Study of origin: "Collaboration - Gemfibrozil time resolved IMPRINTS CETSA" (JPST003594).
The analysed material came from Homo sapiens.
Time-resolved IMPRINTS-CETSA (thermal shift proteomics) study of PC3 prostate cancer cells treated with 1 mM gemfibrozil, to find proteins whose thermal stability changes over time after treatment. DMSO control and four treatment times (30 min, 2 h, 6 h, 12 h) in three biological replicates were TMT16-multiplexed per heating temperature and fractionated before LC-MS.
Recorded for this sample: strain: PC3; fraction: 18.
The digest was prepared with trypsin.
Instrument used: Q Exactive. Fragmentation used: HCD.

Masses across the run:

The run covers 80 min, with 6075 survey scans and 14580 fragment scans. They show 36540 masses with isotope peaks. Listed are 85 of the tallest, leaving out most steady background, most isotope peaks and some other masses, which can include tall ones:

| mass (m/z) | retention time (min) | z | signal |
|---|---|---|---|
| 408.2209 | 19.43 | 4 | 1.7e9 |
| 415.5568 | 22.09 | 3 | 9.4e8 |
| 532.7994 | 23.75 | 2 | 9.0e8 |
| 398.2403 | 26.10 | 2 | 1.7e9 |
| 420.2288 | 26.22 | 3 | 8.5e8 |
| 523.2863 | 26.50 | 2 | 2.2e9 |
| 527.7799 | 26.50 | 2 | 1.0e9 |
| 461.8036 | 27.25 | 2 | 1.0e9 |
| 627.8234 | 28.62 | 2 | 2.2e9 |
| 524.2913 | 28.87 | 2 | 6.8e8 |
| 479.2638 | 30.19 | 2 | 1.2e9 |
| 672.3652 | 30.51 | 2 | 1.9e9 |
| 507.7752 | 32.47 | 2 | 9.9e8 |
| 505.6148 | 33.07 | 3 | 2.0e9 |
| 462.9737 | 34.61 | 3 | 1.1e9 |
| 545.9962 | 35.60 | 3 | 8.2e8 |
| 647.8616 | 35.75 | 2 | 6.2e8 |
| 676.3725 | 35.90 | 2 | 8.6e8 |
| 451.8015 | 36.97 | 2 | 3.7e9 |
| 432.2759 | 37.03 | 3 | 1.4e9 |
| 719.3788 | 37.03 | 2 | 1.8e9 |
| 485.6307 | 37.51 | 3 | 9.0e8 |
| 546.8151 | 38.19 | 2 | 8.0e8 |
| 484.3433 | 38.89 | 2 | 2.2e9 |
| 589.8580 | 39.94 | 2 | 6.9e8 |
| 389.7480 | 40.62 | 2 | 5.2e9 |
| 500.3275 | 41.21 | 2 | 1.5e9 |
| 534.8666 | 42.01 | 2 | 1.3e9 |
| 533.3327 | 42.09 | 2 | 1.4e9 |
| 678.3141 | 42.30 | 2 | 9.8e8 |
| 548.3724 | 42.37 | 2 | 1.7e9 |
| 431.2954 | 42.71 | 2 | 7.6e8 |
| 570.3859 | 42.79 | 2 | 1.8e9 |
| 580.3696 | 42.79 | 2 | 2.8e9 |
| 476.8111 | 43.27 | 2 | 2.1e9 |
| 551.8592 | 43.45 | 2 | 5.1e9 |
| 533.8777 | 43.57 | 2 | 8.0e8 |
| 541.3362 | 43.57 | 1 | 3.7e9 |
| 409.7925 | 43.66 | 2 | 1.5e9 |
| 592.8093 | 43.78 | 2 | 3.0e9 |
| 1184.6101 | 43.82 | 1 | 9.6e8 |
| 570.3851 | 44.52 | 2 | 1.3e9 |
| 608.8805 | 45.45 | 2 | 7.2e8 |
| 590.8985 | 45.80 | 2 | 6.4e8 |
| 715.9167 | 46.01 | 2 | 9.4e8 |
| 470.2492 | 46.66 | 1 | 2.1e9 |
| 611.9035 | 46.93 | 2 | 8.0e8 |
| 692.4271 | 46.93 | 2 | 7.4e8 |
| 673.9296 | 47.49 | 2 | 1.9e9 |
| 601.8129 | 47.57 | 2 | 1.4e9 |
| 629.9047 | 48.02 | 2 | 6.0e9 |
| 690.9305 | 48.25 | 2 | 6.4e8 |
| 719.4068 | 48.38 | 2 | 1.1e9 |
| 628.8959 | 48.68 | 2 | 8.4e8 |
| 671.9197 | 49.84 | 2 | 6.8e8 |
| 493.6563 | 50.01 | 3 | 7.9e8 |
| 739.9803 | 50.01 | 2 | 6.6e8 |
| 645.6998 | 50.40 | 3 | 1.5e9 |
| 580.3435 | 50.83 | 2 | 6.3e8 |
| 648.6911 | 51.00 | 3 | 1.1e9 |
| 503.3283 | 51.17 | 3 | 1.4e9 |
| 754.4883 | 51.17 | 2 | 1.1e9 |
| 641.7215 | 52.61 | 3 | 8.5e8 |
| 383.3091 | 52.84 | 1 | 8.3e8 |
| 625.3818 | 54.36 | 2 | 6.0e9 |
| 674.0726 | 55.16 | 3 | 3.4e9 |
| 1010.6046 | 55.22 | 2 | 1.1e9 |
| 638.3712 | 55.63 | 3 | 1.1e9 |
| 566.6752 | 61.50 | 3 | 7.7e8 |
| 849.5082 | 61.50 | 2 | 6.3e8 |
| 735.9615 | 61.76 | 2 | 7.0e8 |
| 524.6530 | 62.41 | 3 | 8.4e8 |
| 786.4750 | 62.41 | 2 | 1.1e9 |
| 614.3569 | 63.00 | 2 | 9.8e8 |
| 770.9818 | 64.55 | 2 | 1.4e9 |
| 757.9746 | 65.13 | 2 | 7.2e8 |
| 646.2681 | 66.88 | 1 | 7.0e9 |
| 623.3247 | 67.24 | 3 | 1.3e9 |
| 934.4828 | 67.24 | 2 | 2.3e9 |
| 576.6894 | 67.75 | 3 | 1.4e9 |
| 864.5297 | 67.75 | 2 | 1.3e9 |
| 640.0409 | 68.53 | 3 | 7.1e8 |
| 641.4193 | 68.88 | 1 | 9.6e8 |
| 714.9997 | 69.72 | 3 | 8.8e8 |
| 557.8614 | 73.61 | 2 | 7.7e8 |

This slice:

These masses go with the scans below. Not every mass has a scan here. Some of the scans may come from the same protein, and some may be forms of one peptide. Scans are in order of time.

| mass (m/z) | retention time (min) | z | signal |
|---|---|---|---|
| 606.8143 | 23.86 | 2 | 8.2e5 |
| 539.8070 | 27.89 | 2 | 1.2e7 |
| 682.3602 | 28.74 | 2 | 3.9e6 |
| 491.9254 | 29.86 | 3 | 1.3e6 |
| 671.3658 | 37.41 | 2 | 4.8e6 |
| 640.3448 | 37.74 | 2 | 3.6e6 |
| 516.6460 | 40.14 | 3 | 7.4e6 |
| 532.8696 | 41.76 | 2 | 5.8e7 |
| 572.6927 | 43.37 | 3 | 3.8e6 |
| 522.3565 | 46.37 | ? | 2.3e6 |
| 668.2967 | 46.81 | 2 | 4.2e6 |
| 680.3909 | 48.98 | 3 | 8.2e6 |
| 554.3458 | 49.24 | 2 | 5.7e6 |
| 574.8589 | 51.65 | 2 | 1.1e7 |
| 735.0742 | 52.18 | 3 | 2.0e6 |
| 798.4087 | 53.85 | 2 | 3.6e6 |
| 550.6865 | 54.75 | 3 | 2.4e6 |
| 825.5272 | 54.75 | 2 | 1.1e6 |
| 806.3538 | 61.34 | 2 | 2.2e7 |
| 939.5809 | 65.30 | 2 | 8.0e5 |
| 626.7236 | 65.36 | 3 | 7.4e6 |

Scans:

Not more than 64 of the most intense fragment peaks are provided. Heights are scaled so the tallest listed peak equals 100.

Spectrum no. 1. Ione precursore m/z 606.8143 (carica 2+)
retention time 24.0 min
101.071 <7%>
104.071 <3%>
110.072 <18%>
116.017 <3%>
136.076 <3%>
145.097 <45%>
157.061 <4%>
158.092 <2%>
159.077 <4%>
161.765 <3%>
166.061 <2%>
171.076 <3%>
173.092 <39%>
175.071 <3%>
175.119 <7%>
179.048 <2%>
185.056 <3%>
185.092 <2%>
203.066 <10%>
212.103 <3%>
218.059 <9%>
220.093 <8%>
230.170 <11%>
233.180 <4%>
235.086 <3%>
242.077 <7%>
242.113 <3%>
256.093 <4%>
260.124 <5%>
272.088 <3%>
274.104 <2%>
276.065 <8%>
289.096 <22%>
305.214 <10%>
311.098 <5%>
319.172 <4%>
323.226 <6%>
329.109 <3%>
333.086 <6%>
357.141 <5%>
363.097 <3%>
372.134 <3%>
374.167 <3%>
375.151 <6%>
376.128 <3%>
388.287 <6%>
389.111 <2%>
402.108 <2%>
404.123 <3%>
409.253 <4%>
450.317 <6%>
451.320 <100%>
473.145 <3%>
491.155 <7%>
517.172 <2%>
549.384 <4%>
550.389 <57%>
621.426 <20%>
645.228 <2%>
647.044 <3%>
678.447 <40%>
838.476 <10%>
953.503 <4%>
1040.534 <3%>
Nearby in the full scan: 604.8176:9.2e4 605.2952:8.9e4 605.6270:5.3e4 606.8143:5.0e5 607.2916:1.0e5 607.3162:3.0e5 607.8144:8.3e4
Fragment assignments: 145.097 -> a2 | 159.077 -> internal AS | 173.092 -> b2 | 175.071 -> internal SD-28 | 185.056 -> internal SD-18 | 203.066 -> internal SD | 218.059 -> internal C[+57.0215]G | 242.113 -> b3-18 | 256.093 -> internal ASD-18 | 260.124 -> b3 | 274.104 -> internal ASD | 276.065 -> internal DC[+57.0215] | 289.096 -> internal C[+57.0215]GA | 305.214 -> intact tag | 333.086 -> internal DC[+57.0215]G | 357.141 -> b4-18 | 363.097 -> internal SDC[+57.0215] | 375.151 -> b4 | 404.123 -> internal DC[+57.0215]GA | 451.320 -> y1 | 517.172 -> b5-18 | 550.389 -> y2 | 621.426 -> y3 | 645.228 -> b7-18 | 678.447 -> y4 | 838.476 -> y5 | 953.503 -> y6 | 1040.534 -> y7
First choice: TASDC[+57.0215]GAVK[+304.2071]
Assignment confidence: 99%
Alternative assignments: none
Source protein: Prosaposin (PSAP, P07602)

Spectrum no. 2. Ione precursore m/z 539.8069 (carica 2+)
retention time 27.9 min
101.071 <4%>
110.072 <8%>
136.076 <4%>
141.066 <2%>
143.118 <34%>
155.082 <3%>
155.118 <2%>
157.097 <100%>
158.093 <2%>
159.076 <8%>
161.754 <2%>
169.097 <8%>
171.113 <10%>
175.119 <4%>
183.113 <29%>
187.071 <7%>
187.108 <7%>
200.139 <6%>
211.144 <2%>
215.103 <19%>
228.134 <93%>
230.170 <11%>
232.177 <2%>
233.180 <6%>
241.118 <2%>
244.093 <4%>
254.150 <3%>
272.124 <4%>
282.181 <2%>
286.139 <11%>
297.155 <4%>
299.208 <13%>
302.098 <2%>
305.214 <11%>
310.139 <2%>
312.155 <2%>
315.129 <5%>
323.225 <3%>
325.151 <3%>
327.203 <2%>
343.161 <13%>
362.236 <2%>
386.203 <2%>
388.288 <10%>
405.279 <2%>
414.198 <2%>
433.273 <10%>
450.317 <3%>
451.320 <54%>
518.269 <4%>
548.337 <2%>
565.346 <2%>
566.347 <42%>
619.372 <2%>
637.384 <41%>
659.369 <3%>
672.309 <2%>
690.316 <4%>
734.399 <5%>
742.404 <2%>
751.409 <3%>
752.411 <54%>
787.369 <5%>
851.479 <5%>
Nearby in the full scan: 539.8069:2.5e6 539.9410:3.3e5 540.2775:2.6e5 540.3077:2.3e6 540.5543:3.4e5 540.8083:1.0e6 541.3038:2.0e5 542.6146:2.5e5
Fragment assignments: 143.118 -> internal AV-28 | 157.097 -> b2 | 159.076 -> internal DA-28 | 171.113 -> internal AV | 187.071 -> internal DA | 187.108 -> internal VD-28 | 200.139 -> a3 | 215.103 -> internal VD | 228.134 -> b3 | 286.139 -> internal AVD | 299.208 -> a4 | 302.098 -> internal DAD | 305.214 -> intact tag | 327.203 -> b4 | 343.161 -> internal GAVD | 451.320 -> y1 | 548.337 -> y2-18 | 566.347 -> y2 | 619.372 -> y3-18 | 637.384 -> y3 | 734.399 -> y4-18 | 752.411 -> y4 | 851.479 -> y5
First choice: VGAVDADK[+304.2071]
Assignment confidence: 99%
Alternative assignments: none
Source protein: Protein disulfide-isomerase A6 (PDIA6, Q15084)

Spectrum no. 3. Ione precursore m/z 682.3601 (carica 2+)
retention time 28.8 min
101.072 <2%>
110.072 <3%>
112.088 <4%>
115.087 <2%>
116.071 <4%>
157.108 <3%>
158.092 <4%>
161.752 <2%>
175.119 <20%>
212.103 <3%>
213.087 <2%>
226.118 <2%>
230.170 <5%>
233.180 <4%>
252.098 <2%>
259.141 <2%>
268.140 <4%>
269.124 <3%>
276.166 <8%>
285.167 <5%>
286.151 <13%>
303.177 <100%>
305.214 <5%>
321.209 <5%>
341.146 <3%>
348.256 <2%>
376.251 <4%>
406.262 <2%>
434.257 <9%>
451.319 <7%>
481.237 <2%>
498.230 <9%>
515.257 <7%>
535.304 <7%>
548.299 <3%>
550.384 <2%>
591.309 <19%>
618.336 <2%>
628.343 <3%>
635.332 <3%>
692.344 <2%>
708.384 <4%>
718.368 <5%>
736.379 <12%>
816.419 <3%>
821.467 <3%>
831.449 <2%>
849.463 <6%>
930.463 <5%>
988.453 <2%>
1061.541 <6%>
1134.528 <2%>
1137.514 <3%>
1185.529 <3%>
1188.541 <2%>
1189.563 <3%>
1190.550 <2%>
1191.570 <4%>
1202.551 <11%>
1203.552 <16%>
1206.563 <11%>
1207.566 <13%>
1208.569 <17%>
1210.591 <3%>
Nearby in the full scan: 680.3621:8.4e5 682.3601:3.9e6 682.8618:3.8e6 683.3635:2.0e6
Fragment assignments: 101.072 -> Imm-Q | 112.088 -> Imm-R-17 | 157.108 -> y1-18 | 158.092 -> y1-17 | 175.119 -> y1 | 213.087 -> internal PD | 285.167 -> y2-18 | 286.151 -> y2-17 | 303.177 -> y2 | 305.214 -> intact tag | 341.146 -> internal PDQ | 406.262 -> a1 | 434.257 -> b1 | 498.230 -> y4-17 | 515.257 -> y4 | 548.299 -> b2 | 628.343 -> y5 | 635.332 -> b3 | 708.384 -> a4 | 718.368 -> b4-18 | 736.379 -> b4 | 816.419 -> y7 | 821.467 -> a5 | 831.449 -> b5-18 | 849.463 -> b5 | 930.463 -> y8 | 1061.541 -> b7
First choice: [+304.2071]-ENSTIPDQR
Assignment confidence: 99%
Alternative assignments: none
Source protein: MAP/microtubule affinity-regulating kinase 3 (MARK3, P27448)

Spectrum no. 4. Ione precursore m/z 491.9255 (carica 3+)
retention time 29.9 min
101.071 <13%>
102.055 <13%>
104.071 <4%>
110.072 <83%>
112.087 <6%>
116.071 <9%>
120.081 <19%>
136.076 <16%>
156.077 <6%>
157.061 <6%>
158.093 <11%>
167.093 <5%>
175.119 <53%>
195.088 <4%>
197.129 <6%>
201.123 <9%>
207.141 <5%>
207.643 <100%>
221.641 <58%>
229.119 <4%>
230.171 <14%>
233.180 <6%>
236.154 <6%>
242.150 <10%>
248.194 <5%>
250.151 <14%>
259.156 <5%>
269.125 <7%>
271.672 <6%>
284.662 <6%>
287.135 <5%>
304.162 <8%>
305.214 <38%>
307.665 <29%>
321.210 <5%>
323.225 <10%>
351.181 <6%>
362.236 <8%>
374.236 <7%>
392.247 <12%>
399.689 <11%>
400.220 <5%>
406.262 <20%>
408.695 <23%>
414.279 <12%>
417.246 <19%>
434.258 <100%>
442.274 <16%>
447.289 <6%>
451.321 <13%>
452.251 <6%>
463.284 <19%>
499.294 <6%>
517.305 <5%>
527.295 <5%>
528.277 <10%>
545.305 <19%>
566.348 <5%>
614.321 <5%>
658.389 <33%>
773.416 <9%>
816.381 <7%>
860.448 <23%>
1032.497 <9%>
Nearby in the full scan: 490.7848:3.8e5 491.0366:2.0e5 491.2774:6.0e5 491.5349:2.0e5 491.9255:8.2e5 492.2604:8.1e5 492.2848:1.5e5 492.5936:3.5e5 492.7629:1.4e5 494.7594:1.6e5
Fragment assignments: 101.071 -> Imm-Q | 102.055 -> Imm-E | 110.072 -> Imm-H | 112.087 -> Imm-R-17 | 158.093 -> y1-17 | 175.119 -> y1 | 201.123 -> internal DL-28 | 221.641 -> b1^2+ | 229.119 -> internal DL | 242.150 -> internal LQ | 250.151 -> b2^2+ | 287.135 -> y2-17 | 304.162 -> y2 | 305.214 -> intact tag | 307.665 -> b3^2+ | 351.181 -> b4^2+ | 399.689 -> b5-18^2+ | 400.220 -> y3-17 | 408.695 -> b5^2+ | 414.279 -> a1 | 417.246 -> y3 | 442.274 -> b1 | 499.294 -> b2 | 527.295 -> y4-18 | 528.277 -> y4-17 | 545.305 -> y4 | 614.321 -> b3 | 658.389 -> y5 | 773.416 -> y6 | 816.381 -> b5 | 860.448 -> y7 | 1032.497 -> y9
First choice: [+304.2071]-HGDSDLQLER
Assignment confidence: 99%
Alternative assignments: none
Source protein: Tubulin beta-4B chain (TUBB4B, P68371) (or a close relative)

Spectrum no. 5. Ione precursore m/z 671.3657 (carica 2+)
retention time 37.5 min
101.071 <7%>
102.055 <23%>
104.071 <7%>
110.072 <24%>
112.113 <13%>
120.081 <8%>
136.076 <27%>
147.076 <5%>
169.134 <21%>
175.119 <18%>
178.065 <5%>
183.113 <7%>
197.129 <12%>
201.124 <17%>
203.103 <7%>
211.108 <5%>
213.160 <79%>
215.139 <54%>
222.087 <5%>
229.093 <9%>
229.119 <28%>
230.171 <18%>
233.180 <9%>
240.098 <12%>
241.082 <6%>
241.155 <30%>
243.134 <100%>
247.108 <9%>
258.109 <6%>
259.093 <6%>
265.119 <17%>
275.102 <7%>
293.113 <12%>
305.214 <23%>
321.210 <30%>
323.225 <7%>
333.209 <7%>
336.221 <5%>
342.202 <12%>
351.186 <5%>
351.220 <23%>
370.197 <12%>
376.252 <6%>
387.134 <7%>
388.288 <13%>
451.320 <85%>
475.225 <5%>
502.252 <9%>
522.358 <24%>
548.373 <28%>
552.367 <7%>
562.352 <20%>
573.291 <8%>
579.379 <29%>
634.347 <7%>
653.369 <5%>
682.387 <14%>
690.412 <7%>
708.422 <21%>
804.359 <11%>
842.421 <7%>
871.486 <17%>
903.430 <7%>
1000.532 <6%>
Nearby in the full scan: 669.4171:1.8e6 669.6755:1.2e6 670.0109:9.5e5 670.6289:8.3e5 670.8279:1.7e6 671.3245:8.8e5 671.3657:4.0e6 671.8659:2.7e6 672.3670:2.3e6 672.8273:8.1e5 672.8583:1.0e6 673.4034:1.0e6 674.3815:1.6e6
Fragment assignments: 101.071 -> Imm-Q | 102.055 -> Imm-E | 136.076 -> Imm-Y | 215.139 -> a2 | 243.134 -> b2 | 305.214 -> intact tag | 342.202 -> b3 | 451.320 -> y1 | 562.352 -> y2-17 | 579.379 -> y2 | 690.412 -> y3-18 | 708.422 -> y3 | 871.486 -> y4 | 1000.532 -> y5
First choice: LEVEYEQK[+304.2071]
Assignment confidence: 99%
Alternative assignments: none
Source protein: WW domain-binding protein 11 (WBP11, Q9Y2W2)

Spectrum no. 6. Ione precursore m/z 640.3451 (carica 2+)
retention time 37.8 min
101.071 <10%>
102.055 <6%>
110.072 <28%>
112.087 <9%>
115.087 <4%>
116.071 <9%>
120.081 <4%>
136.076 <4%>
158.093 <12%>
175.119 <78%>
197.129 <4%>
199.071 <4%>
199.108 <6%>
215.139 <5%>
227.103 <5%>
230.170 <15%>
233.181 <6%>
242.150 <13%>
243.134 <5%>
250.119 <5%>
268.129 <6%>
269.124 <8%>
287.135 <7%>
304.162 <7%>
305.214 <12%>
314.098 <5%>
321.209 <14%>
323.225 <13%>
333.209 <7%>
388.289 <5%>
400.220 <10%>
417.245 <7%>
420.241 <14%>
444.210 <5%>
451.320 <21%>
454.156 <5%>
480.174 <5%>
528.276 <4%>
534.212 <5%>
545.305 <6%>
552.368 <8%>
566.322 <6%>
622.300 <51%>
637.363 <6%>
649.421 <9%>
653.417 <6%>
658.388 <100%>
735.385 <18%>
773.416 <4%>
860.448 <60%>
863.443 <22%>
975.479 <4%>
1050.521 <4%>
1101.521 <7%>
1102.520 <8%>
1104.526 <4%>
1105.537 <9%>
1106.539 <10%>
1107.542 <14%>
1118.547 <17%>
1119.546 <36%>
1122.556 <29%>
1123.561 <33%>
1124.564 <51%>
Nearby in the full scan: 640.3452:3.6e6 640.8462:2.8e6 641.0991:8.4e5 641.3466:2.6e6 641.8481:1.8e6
Compared with scan 4, the neutral mass is about 194.08 Da lighter. The peaks in common include that scan's y1, y2, y3, y4, y5, y6 and y7. Shifted by that mass: that scan's b3 to 420.241 (b1 here), b5 to 622.300 (b3 here).
Fragment assignments: 101.071 -> Imm-Q | 102.055 -> Imm-E | 112.087 -> Imm-R-17 | 158.093 -> y1-17 | 175.119 -> y1 | 215.139 -> internal LE-28 | 242.150 -> internal LQ | 243.134 -> internal LE | 287.135 -> y2-17 | 304.162 -> y2 | 305.214 -> intact tag | 400.220 -> y3-17 | 417.245 -> y3 | 420.241 -> b1 | 444.210 -> internal SDLQ | 528.276 -> y4-17 | 545.305 -> y4 | 622.300 -> b3 | 658.388 -> y5 | 735.385 -> b4 | 773.416 -> y6 | 860.448 -> y7 | 863.443 -> b5
First choice: [+304.2071]-DSDLQLER
Assignment confidence: 99%
Alternative assignments: none
Source protein: Tubulin beta-4B chain (TUBB4B, P68371) (or a close relative)

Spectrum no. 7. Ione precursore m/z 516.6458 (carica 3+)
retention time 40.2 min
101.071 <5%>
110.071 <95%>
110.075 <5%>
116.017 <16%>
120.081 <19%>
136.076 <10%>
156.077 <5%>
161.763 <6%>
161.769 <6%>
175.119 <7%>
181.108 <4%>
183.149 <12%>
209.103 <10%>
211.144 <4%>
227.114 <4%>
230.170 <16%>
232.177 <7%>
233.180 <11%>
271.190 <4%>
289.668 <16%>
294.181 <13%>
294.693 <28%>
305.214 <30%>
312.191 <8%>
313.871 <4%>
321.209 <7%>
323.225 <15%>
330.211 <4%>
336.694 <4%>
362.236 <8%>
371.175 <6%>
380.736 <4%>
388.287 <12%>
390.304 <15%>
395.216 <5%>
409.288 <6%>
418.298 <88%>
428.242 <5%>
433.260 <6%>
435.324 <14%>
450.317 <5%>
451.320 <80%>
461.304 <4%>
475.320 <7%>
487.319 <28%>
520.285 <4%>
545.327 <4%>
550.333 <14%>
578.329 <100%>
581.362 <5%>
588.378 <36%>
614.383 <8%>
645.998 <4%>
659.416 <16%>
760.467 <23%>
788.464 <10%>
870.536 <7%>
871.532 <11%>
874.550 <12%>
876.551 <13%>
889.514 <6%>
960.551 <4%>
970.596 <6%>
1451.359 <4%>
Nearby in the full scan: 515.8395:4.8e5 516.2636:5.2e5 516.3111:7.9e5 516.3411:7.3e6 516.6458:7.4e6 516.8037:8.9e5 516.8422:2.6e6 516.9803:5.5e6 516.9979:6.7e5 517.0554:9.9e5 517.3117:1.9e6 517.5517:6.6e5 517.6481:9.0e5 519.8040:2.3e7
Fragment assignments: 110.071 -> Imm-H | 181.108 -> internal AH-28 | 183.149 -> internal PL-28 | 209.103 -> internal AH | 211.144 -> internal PL | 294.181 -> internal PLT-18 | 294.693 -> y2^2+ | 305.214 -> intact tag | 312.191 -> internal PLT | 330.211 -> y3^2+ | 371.175 -> internal C[+57.0215]PL | 380.736 -> y4^2+ | 390.304 -> a1 | 418.298 -> b1 | 451.320 -> y1 | 520.285 -> internal PLTAH | 550.333 -> a2 | 578.329 -> b2 | 588.378 -> y2 | 659.416 -> y3 | 760.467 -> y4 | 788.464 -> b4 | 889.514 -> b5 | 960.551 -> b6 | 970.596 -> y6
First choice: [+304.2071]-LC[+57.0215]PLTAHK[+304.2071]
Assignment confidence: 99%
Alternative assignments: none
Source protein: Integrin alpha-3 (ITGA3, P26006)

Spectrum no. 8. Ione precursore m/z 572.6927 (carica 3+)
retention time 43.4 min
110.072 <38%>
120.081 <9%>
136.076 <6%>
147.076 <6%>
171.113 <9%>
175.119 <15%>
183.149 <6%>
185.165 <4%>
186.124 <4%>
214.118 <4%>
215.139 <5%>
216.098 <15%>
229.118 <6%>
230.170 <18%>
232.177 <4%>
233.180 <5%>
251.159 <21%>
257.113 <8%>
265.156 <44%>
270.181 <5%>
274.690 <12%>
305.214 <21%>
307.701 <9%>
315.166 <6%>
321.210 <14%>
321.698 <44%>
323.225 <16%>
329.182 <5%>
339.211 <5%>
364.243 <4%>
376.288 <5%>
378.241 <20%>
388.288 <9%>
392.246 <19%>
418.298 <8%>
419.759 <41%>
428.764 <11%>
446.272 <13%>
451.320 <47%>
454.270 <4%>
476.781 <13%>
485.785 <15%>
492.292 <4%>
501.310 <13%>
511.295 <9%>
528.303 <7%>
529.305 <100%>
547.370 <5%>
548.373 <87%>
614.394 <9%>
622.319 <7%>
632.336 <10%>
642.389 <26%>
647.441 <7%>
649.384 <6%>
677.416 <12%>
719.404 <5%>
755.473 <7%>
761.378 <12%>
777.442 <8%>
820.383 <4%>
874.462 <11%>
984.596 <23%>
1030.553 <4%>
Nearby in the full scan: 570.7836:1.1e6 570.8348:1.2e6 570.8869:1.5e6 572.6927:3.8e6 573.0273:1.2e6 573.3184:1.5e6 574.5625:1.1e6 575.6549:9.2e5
Fragment assignments: 110.072 -> Imm-H | 186.124 -> internal NV-28 | 214.118 -> internal NV | 215.139 -> internal LT | 216.098 -> internal TN | 265.156 -> b2^2+ | 274.690 -> y2^2+ | 305.214 -> intact tag | 315.166 -> internal TNV | 321.698 -> b3^2+ | 329.182 -> internal LTN | 378.241 -> b4^2+ | 392.246 -> b1 | 419.759 -> b5-18^2+ | 428.764 -> b5^2+ | 451.320 -> y1 | 476.781 -> b6-18^2+ | 485.785 -> b6^2+ | 501.310 -> a2 | 511.295 -> b2-18 | 529.305 -> b2 | 548.373 -> y2 | 614.394 -> a3 | 642.389 -> b3 | 647.441 -> y3 | 755.473 -> b4
First choice: [+304.2071]-SHILTNVVPK[+304.2071]
Assignment confidence: 99%
Alternative assignments: none
Source protein: N-acetyltaurine hydrolase (PTER, Q96BW5)

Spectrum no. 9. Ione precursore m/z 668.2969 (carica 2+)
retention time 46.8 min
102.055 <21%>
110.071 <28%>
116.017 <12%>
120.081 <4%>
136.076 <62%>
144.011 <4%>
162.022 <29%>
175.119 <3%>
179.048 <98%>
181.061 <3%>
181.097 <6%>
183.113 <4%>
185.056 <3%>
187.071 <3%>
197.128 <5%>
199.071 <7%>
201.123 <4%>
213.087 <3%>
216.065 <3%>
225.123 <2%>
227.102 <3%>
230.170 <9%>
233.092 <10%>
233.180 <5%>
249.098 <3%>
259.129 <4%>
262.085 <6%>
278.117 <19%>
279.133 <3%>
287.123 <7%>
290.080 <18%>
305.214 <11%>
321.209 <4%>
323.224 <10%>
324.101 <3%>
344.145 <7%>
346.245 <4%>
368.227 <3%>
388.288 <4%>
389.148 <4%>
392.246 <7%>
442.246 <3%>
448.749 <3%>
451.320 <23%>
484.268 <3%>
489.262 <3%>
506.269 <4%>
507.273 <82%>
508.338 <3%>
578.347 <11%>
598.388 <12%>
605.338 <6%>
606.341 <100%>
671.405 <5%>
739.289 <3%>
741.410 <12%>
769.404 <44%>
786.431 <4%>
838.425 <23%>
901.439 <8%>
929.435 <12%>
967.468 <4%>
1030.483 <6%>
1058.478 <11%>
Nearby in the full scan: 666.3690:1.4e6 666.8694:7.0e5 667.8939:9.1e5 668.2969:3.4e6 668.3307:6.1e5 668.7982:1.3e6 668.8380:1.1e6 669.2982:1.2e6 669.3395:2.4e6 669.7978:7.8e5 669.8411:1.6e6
Fragment assignments: 102.055 -> Imm-E | 136.076 -> Imm-Y | 179.048 -> y1 | 262.085 -> internal C[+57.0215]E-28 | 278.117 -> y2 | 290.080 -> internal C[+57.0215]E | 305.214 -> intact tag | 324.101 -> internal YC[+57.0215] | 389.148 -> y3-18 | 392.246 -> b1 | 489.262 -> b2-18 | 507.273 -> b2 | 578.347 -> a3 | 606.341 -> b3 | 741.410 -> a4 | 769.404 -> b4 | 901.439 -> a5 | 929.435 -> b5 | 1030.483 -> a6 | 1058.478 -> b6
First choice: [+304.2071]-SDVYC[+57.0215]EVC[+57.0215]
Assignment confidence: 99%
Alternative assignments: none
Source protein: Prosaposin (PSAP, P07602)

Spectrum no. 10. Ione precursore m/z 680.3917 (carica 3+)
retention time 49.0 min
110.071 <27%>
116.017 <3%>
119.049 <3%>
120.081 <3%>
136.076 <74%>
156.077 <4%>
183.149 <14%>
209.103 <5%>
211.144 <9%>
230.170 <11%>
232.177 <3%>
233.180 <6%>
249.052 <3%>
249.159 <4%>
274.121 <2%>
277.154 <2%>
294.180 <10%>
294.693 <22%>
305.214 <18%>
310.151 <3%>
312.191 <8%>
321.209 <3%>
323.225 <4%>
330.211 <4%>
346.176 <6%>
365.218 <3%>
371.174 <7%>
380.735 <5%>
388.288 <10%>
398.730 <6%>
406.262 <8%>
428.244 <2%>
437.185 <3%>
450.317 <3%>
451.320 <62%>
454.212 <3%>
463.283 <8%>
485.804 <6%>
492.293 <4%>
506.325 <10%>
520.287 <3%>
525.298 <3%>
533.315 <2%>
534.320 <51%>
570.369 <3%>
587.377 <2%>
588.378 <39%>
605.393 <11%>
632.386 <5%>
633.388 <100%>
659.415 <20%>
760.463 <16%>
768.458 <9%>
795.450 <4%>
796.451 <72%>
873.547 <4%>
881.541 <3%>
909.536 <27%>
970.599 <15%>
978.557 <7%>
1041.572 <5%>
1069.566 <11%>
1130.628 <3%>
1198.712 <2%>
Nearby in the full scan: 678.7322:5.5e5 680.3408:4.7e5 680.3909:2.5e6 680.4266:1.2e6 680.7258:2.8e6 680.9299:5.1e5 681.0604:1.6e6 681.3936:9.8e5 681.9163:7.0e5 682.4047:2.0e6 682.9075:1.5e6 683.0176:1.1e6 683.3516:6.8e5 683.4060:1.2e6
Against scan 7, this peptide measures about 491.24 Da heavier. The peaks in common include scan 7's y1, y2, y2^2+, y3, y3^2+, y4, y4^2+ and y6. Shifted by that mass: that scan's b1 to 909.536 (b6 here), b2 to 1069.566 (b7 here).
Fragment assignments: 110.071 -> Imm-H | 136.076 -> Imm-Y | 183.149 -> internal PL-28 | 209.103 -> internal AH | 211.144 -> internal PL | 249.159 -> internal YL-28 | 274.121 -> internal LC[+57.0215] | 277.154 -> internal YL | 294.180 -> internal PLT-18 | 294.693 -> y2^2+ | 305.214 -> intact tag | 310.151 -> internal TAH | 312.191 -> internal PLT | 330.211 -> y3^2+ | 371.174 -> internal LC[+57.0215]P | 380.735 -> y4^2+ | 406.262 -> b1 | 437.185 -> internal YLC[+57.0215] | 451.320 -> y1 | 463.283 -> b2 | 485.804 -> y6^2+ | 506.325 -> a3 | 520.287 -> internal PLTAH | 534.320 -> b3 | 570.369 -> y2-18 | 588.378 -> y2 | 605.393 -> a4 | 633.388 -> b4 | 659.415 -> y3 | 760.463 -> y4 | 768.458 -> a5 | 796.451 -> b5 | 873.547 -> y5 | 881.541 -> a6 | 909.536 -> b6 | 970.599 -> y6 | 1041.572 -> a7 | 1069.566 -> b7 | 1130.628 -> y7
First choice: [+304.2071]-TGAVYLC[+57.0215]PLTAHK[+304.2071]
Assignment confidence: 99%
Alternative assignments: none
Source protein: Integrin alpha-3 (ITGA3, P26006)

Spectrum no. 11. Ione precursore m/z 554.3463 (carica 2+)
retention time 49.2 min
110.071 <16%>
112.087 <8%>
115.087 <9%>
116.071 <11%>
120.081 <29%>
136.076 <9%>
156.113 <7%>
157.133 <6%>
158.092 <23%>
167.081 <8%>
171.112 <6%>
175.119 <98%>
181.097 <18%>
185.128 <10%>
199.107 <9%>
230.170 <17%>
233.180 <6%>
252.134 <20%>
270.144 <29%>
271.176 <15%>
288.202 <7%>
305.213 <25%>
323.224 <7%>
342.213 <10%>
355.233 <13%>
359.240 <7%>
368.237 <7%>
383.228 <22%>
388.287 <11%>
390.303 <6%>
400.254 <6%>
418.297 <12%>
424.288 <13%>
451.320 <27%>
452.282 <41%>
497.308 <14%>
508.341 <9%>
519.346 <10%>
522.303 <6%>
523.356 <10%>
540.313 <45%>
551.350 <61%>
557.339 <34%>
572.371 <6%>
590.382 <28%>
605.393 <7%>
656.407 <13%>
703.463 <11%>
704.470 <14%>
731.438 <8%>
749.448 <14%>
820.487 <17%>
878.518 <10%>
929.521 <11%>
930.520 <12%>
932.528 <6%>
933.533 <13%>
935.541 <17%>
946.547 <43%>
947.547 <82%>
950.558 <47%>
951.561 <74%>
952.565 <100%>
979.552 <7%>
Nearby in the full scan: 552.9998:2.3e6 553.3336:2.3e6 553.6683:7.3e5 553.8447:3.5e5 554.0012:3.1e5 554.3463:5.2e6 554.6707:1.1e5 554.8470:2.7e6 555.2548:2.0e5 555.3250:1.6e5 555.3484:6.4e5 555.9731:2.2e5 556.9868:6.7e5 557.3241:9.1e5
Fragment assignments: 112.087 -> Imm-R-17 | 120.081 -> Imm-F | 158.092 -> y1-17 | 175.119 -> y1 | 252.134 -> internal PTA-18 | 270.144 -> internal PTA | 271.176 -> y2-17 | 288.202 -> y2 | 305.213 -> intact tag | 342.213 -> y3-17 | 359.240 -> y3 | 383.228 -> internal PTAL | 424.288 -> a1 | 452.282 -> b1 | 523.356 -> a2 | 540.313 -> y5-17 | 551.350 -> b2 | 557.339 -> y5 | 656.407 -> y6 | 731.438 -> b4-18 | 749.448 -> b4 | 820.487 -> b5
First choice: [+304.2071]-FVPTALR
Assignment confidence: 90%
Alternative assignments: none
Source protein: WW domain-binding protein 11 (WBP11, Q9Y2W2) (or a close relative)

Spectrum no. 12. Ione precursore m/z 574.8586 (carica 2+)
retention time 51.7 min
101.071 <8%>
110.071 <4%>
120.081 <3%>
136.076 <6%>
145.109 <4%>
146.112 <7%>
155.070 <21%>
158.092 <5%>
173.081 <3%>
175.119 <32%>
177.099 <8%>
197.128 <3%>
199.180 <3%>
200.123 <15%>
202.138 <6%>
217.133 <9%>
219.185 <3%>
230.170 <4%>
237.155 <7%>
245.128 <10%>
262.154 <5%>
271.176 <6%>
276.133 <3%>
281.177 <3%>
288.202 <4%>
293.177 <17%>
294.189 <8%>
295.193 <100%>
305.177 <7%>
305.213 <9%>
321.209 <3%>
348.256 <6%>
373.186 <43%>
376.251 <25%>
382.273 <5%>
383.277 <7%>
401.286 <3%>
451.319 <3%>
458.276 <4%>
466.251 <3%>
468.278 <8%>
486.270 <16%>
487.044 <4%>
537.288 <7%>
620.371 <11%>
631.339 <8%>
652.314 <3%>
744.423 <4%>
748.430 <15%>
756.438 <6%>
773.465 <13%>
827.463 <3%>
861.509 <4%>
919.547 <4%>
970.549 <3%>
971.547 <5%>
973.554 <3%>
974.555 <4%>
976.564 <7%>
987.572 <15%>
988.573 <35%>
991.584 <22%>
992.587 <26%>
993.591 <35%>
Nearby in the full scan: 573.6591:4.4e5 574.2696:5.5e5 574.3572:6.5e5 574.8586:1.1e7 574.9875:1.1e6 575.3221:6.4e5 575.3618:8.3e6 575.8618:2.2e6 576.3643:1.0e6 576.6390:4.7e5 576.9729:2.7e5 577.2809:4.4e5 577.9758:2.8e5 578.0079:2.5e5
Fragment assignments: 101.071 -> Imm-Q | 120.081 -> Imm-F | 158.092 -> y1-17 | 175.119 -> y1 | 271.176 -> y2-17 | 288.202 -> y2 | 305.213 -> intact tag | 348.256 -> a1 | 376.251 -> b1 | 383.277 -> y3-18 | 401.286 -> y3 | 620.371 -> b3 | 748.430 -> b4 | 756.438 -> y6-17 | 773.465 -> y6 | 861.509 -> b5
First choice: [+304.2071]-APFQIIR
Assignment confidence: 95%
Alternative assignments: none
Source protein: N-acetyltaurine hydrolase (PTER, Q96BW5)

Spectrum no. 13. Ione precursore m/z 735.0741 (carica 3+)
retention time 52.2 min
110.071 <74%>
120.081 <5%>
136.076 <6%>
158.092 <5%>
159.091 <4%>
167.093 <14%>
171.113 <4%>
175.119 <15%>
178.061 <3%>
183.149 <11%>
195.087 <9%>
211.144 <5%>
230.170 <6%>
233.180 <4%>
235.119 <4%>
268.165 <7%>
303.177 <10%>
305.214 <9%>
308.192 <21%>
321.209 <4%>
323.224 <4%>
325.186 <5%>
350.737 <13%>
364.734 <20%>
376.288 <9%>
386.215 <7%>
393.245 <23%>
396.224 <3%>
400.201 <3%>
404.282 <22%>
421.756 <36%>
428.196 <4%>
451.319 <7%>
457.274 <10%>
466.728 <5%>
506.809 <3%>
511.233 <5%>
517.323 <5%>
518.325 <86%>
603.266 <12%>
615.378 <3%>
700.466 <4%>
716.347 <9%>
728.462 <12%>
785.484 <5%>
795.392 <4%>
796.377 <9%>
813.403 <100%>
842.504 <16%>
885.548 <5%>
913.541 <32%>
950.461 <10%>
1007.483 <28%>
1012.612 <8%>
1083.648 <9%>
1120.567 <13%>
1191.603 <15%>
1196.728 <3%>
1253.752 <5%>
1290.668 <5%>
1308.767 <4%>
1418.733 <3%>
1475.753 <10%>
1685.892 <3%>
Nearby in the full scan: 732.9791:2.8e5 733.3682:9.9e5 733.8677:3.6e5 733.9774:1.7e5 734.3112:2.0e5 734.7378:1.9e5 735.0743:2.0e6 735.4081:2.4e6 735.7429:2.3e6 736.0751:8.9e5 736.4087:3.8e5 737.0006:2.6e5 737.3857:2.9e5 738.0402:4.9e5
Fragment assignments: 110.071 -> Imm-H | 158.092 -> y1-17 | 167.093 -> internal GH-28 | 171.113 -> internal LG | 175.119 -> y1 | 183.149 -> internal PL-28 | 195.087 -> internal GH | 211.144 -> internal PL | 235.119 -> internal HP | 268.165 -> internal PLG | 303.177 -> y3 | 305.214 -> intact tag | 325.186 -> internal NPL | 376.288 -> a1 | 386.215 -> y4 | 396.224 -> internal PLGGA | 404.282 -> b1 | 428.196 -> internal PLGC[+57.0215] | 466.728 -> y9-18^2+ | 511.233 -> internal PLGC[+57.0215]T[-18.0106] | 518.325 -> b2 | 603.266 -> y6 | 615.378 -> b3 | 700.466 -> a4 | 716.347 -> y7 | 728.462 -> b4 | 785.484 -> b5 | 795.392 -> y8-18 | 796.377 -> y8-17 | 813.403 -> y8 | 842.504 -> b6 | 885.548 -> a7 | 913.541 -> b7 | 950.461 -> y9 | 1007.483 -> y10 | 1012.612 -> b8 | 1083.648 -> b9 | 1120.567 -> y11 | 1191.603 -> y12 | 1196.728 -> b10 | 1253.752 -> b11 | 1290.668 -> y13 | 1418.733 -> y15 | 1475.753 -> y16 | 1685.892 -> y18
First choice: [+304.2071]-VNPLGGAVALGHPLGC[+57.0215]T[-18.0106]GAR
Assignment confidence: 90%
Alternative assignments: none
Source protein: 3-ketoacyl-CoA thiolase, peroxisomal (ACAA1, P09110)

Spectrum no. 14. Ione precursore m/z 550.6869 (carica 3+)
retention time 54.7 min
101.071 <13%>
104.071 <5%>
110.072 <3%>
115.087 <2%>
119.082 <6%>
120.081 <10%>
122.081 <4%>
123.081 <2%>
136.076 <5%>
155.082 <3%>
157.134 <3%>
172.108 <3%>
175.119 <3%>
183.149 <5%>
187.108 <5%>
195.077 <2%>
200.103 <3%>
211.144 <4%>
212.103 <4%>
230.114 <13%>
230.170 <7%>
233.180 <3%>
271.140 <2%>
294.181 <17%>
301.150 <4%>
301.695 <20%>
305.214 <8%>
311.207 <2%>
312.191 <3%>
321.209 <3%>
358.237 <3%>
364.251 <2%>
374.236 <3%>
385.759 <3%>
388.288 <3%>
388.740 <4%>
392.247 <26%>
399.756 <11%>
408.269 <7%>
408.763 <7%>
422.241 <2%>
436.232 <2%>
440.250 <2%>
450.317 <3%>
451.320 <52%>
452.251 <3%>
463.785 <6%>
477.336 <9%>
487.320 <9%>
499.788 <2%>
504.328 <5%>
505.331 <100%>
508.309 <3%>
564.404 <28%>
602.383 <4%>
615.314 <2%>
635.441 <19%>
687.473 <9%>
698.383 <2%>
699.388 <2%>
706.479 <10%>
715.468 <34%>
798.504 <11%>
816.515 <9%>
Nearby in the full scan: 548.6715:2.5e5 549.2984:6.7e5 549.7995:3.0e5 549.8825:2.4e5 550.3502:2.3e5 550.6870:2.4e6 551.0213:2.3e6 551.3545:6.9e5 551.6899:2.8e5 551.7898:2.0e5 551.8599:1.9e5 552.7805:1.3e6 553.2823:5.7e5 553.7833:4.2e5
Fragment assignments: 101.071 -> Imm-Q | 172.108 -> internal QA-28 | 183.149 -> internal LP-28 | 200.103 -> internal QA | 211.144 -> internal LP | 212.103 -> internal TQ-18 | 230.114 -> internal TQ | 271.140 -> internal QAA | 294.181 -> internal PLT-18 | 301.150 -> internal TQA | 305.214 -> intact tag | 312.191 -> internal PLT | 364.251 -> a1 | 392.247 -> b1 | 440.250 -> internal PLTQ | 451.320 -> y1 | 477.336 -> a2 | 487.320 -> b2-18 | 505.331 -> b2 | 564.404 -> y2 | 602.383 -> b3 | 635.441 -> y3 | 687.473 -> a4 | 706.479 -> y4 | 715.468 -> b4 | 798.504 -> b5-18 | 816.515 -> b5
First choice: [+304.2071]-SLPLTQAALK[+304.2071]
Assignment confidence: 99%
Alternative assignments: none
Source protein: Treacle protein (TCOF1, Q13428)

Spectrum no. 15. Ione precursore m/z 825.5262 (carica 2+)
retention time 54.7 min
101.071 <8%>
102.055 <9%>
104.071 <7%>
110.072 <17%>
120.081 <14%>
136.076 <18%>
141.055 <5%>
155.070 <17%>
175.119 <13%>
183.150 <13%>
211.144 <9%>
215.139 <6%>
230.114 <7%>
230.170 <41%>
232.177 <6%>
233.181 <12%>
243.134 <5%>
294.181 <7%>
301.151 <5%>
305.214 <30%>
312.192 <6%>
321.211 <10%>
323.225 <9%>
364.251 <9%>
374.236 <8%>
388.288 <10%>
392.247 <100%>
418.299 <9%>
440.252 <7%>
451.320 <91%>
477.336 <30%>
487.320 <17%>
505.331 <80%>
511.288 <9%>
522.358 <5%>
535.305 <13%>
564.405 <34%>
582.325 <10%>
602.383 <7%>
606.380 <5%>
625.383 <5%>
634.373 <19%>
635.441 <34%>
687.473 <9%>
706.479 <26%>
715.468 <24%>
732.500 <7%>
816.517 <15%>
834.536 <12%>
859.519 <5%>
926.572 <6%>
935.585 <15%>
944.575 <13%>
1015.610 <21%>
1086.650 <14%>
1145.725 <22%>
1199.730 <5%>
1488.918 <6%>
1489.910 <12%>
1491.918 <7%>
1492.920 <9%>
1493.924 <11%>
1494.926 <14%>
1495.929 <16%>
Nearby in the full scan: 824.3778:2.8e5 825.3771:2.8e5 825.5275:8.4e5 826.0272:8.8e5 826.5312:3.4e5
The same neutral mass as scan 14, in a different charge state and at about the same time. Shared peaks include that scan's b2, b3, b4, b5, y1, y2, y3 and y4.
Fragment assignments: 101.071 -> Imm-Q | 183.150 -> internal LP-28 | 211.144 -> internal LP | 215.139 -> internal LT | 230.114 -> internal TQ | 294.181 -> internal PLT-18 | 301.151 -> internal TQA | 305.214 -> intact tag | 312.192 -> internal PLT | 364.251 -> a1 | 392.247 -> b1 | 440.252 -> internal PLTQ | 451.320 -> y1 | 477.336 -> a2 | 487.320 -> b2-18 | 505.331 -> b2 | 511.288 -> internal PLTQA | 564.405 -> y2 | 582.325 -> internal PLTQAA | 602.383 -> b3 | 635.441 -> y3 | 687.473 -> a4 | 706.479 -> y4 | 715.468 -> b4 | 816.517 -> b5 | 834.536 -> y5 | 926.572 -> b6-18 | 935.585 -> y6 | 944.575 -> b6 | 1015.610 -> b7 | 1086.650 -> b8 | 1145.725 -> y8 | 1199.730 -> b9
First choice: [+304.2071]-SLPLTQAALK[+304.2071]
Assignment confidence: 99%
Alternative assignments: none
Source protein: Treacle protein (TCOF1, Q13428)

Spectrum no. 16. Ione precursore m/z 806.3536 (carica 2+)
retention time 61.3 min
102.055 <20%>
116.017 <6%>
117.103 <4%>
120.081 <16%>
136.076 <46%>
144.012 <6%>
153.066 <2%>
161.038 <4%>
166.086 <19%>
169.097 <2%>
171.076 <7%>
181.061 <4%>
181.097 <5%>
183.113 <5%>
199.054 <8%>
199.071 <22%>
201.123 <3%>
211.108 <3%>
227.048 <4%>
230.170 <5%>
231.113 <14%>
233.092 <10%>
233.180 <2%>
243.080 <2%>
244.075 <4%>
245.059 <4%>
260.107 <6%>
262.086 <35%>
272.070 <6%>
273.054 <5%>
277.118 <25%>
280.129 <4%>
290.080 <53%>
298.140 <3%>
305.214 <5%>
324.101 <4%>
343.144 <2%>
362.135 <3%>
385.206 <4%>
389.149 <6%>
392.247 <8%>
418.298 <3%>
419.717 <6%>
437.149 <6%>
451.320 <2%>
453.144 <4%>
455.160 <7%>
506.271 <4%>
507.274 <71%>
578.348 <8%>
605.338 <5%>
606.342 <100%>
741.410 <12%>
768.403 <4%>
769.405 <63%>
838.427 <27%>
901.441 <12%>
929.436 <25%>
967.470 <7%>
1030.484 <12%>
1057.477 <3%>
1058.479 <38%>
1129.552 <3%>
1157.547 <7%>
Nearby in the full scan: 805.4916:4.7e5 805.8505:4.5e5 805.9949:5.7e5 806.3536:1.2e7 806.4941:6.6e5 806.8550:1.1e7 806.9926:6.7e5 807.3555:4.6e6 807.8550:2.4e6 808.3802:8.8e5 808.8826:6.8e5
Relative to scan 9, this peptide measures about 276.11 Da heavier. Recurring here: that scan's b1, b2, b3, b4, b5 and b6. Moved by the same mass: that scan's y1 to 455.160 (y3 here).
Fragment assignments: 102.055 -> Imm-E | 120.081 -> Imm-F | 136.076 -> Imm-Y | 166.086 -> y1 | 260.107 -> internal VC[+57.0215] | 262.086 -> internal C[+57.0215]E-28 | 272.070 -> internal C[+57.0215]E-18 | 277.118 -> y2-18 | 290.080 -> internal C[+57.0215]E | 305.214 -> intact tag | 324.101 -> internal YC[+57.0215] | 389.149 -> internal C[+57.0215]EV | 392.247 -> b1 | 437.149 -> y3-18 | 453.144 -> internal YC[+57.0215]E | 455.160 -> y3 | 507.274 -> b2 | 578.348 -> a3 | 606.342 -> b3 | 741.410 -> a4 | 769.405 -> b4 | 901.441 -> a5 | 929.436 -> b5 | 1030.484 -> a6 | 1058.479 -> b6 | 1129.552 -> a7 | 1157.547 -> b7
First choice: [+304.2071]-SDVYC[+57.0215]EVC[+57.0215]EF
Assignment confidence: 99%
Alternative assignments: none
Source protein: Prosaposin (PSAP, P07602)

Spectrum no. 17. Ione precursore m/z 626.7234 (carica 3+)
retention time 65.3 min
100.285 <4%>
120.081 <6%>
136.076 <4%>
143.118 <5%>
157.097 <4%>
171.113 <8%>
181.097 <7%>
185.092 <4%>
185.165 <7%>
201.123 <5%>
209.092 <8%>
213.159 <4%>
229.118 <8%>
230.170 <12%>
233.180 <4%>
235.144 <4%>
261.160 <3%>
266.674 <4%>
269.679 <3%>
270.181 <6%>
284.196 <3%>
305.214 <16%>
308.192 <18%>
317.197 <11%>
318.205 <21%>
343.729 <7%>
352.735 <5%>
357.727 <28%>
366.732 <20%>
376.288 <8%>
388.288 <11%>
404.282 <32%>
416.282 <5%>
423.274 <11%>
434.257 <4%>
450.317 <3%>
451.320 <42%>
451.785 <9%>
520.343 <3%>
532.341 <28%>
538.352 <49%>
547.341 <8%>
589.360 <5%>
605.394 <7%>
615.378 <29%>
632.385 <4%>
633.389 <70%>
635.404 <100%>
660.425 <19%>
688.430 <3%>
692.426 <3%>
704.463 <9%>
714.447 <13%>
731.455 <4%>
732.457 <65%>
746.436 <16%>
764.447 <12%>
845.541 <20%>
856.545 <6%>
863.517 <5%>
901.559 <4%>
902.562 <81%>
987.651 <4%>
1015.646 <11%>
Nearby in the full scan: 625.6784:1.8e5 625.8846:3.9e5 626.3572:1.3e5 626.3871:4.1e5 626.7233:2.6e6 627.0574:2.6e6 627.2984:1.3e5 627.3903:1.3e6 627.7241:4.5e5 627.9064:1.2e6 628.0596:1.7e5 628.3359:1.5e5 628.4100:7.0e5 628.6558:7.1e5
Fragment assignments: 143.118 -> internal LG-28 | 157.097 -> internal PS-28 | 171.113 -> internal LG | 185.092 -> internal PS | 185.165 -> internal VL-28 | 201.123 -> internal TV | 213.159 -> internal VL | 229.118 -> internal VE | 269.679 -> y2^2+ | 270.181 -> internal VLG | 284.196 -> internal LGL | 305.214 -> intact tag | 318.205 -> y3^2+ | 376.288 -> a1 | 404.282 -> b1 | 451.320 -> y1 | 520.343 -> y2-18 | 532.341 -> b2 | 538.352 -> y2 | 605.394 -> a3 | 615.378 -> b3-18 | 633.389 -> b3 | 635.404 -> y3 | 704.463 -> a4 | 714.447 -> b4-18 | 732.457 -> b4 | 746.436 -> y4-18 | 764.447 -> y4 | 845.541 -> b5 | 863.517 -> y5 | 902.562 -> b6 | 987.651 -> a7 | 1015.646 -> b7
First choice: [+304.2071]-VQTVLGLVEPSK[+304.2071]
Assignment confidence: 99%
Alternative assignments: none
Source protein: N-acetyltaurine hydrolase (PTER, Q96BW5)

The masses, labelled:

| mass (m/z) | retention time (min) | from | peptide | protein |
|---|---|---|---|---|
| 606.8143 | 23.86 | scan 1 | TASDC[+57.0215]GAVK[+304.2071] | PSAP |
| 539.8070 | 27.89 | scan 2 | VGAVDADK[+304.2071] | PDIA6 |
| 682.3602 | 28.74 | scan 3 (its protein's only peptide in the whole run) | [+304.2071]-ENSTIPDQR | MARK3 (rests on one peptide) |
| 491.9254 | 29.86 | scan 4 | [+304.2071]-HGDSDLQLER | TUBB4B (or a close relative) |
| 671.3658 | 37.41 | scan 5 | LEVEYEQK[+304.2071] | WBP11 |
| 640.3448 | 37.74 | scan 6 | [+304.2071]-DSDLQLER | TUBB4B (or a close relative) |
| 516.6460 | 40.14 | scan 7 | [+304.2071]-LC[+57.0215]PLTAHK[+304.2071] | ITGA3 |
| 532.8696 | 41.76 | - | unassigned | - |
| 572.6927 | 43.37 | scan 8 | [+304.2071]-SHILTNVVPK[+304.2071] | PTER |
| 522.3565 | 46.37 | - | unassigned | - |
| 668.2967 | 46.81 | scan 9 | [+304.2071]-SDVYC[+57.0215]EVC[+57.0215] | PSAP |
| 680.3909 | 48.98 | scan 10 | [+304.2071]-TGAVYLC[+57.0215]PLTAHK[+304.2071] | ITGA3 |
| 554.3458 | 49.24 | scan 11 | [+304.2071]-FVPTALR | WBP11 (or a close relative) |
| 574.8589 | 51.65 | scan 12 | [+304.2071]-APFQIIR | PTER |
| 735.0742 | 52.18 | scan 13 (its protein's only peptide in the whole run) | [+304.2071]-VNPLGGAVALGHPLGC[+57.0215]T[-18.0106]GAR | ACAA1 (rests on one peptide) |
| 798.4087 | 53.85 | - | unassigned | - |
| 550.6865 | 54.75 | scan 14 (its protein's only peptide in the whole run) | [+304.2071]-SLPLTQAALK[+304.2071] | TCOF1 (rests on one peptide) |
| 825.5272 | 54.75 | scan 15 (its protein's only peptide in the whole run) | [+304.2071]-SLPLTQAALK[+304.2071] | TCOF1 (rests on one peptide) |
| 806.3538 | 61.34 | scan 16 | [+304.2071]-SDVYC[+57.0215]EVC[+57.0215]EF | PSAP |
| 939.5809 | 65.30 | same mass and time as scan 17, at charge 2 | [+304.2071]-VQTVLGLVEPSK[+304.2071] | PTER |
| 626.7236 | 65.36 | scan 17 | [+304.2071]-VQTVLGLVEPSK[+304.2071] | PTER |

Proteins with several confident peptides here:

- Scans 1, 9 and 16: 3 peptides of Prosaposin (PSAP, P07602). These scans cover residues 38-46 and 311-320 of its 524 residues.
- Scans 4 and 6: 2 peptides of Tubulin beta-4B chain (TUBB4B, P68371). These scans cover residues 37-46 of its 445 residues. Each could also come from a close relative.
- Scans 5 and 11: 2 peptides of WW domain-binding protein 11 (WBP11, Q9Y2W2). These scans cover residues 110-117 and 578-584 of its 641 residues. 1 of the peptides could also come from a close relative.
- Scans 7 and 10: 2 peptides of Integrin alpha-3 (ITGA3, P26006). These scans cover residues 88-100 of its 1051 residues.
- Scans 8, 12 and 17: 3 peptides of N-acetyltaurine hydrolase (PTER, Q96BW5). These scans cover residues 8-19, 208-214 and 314-323 of its 349 residues.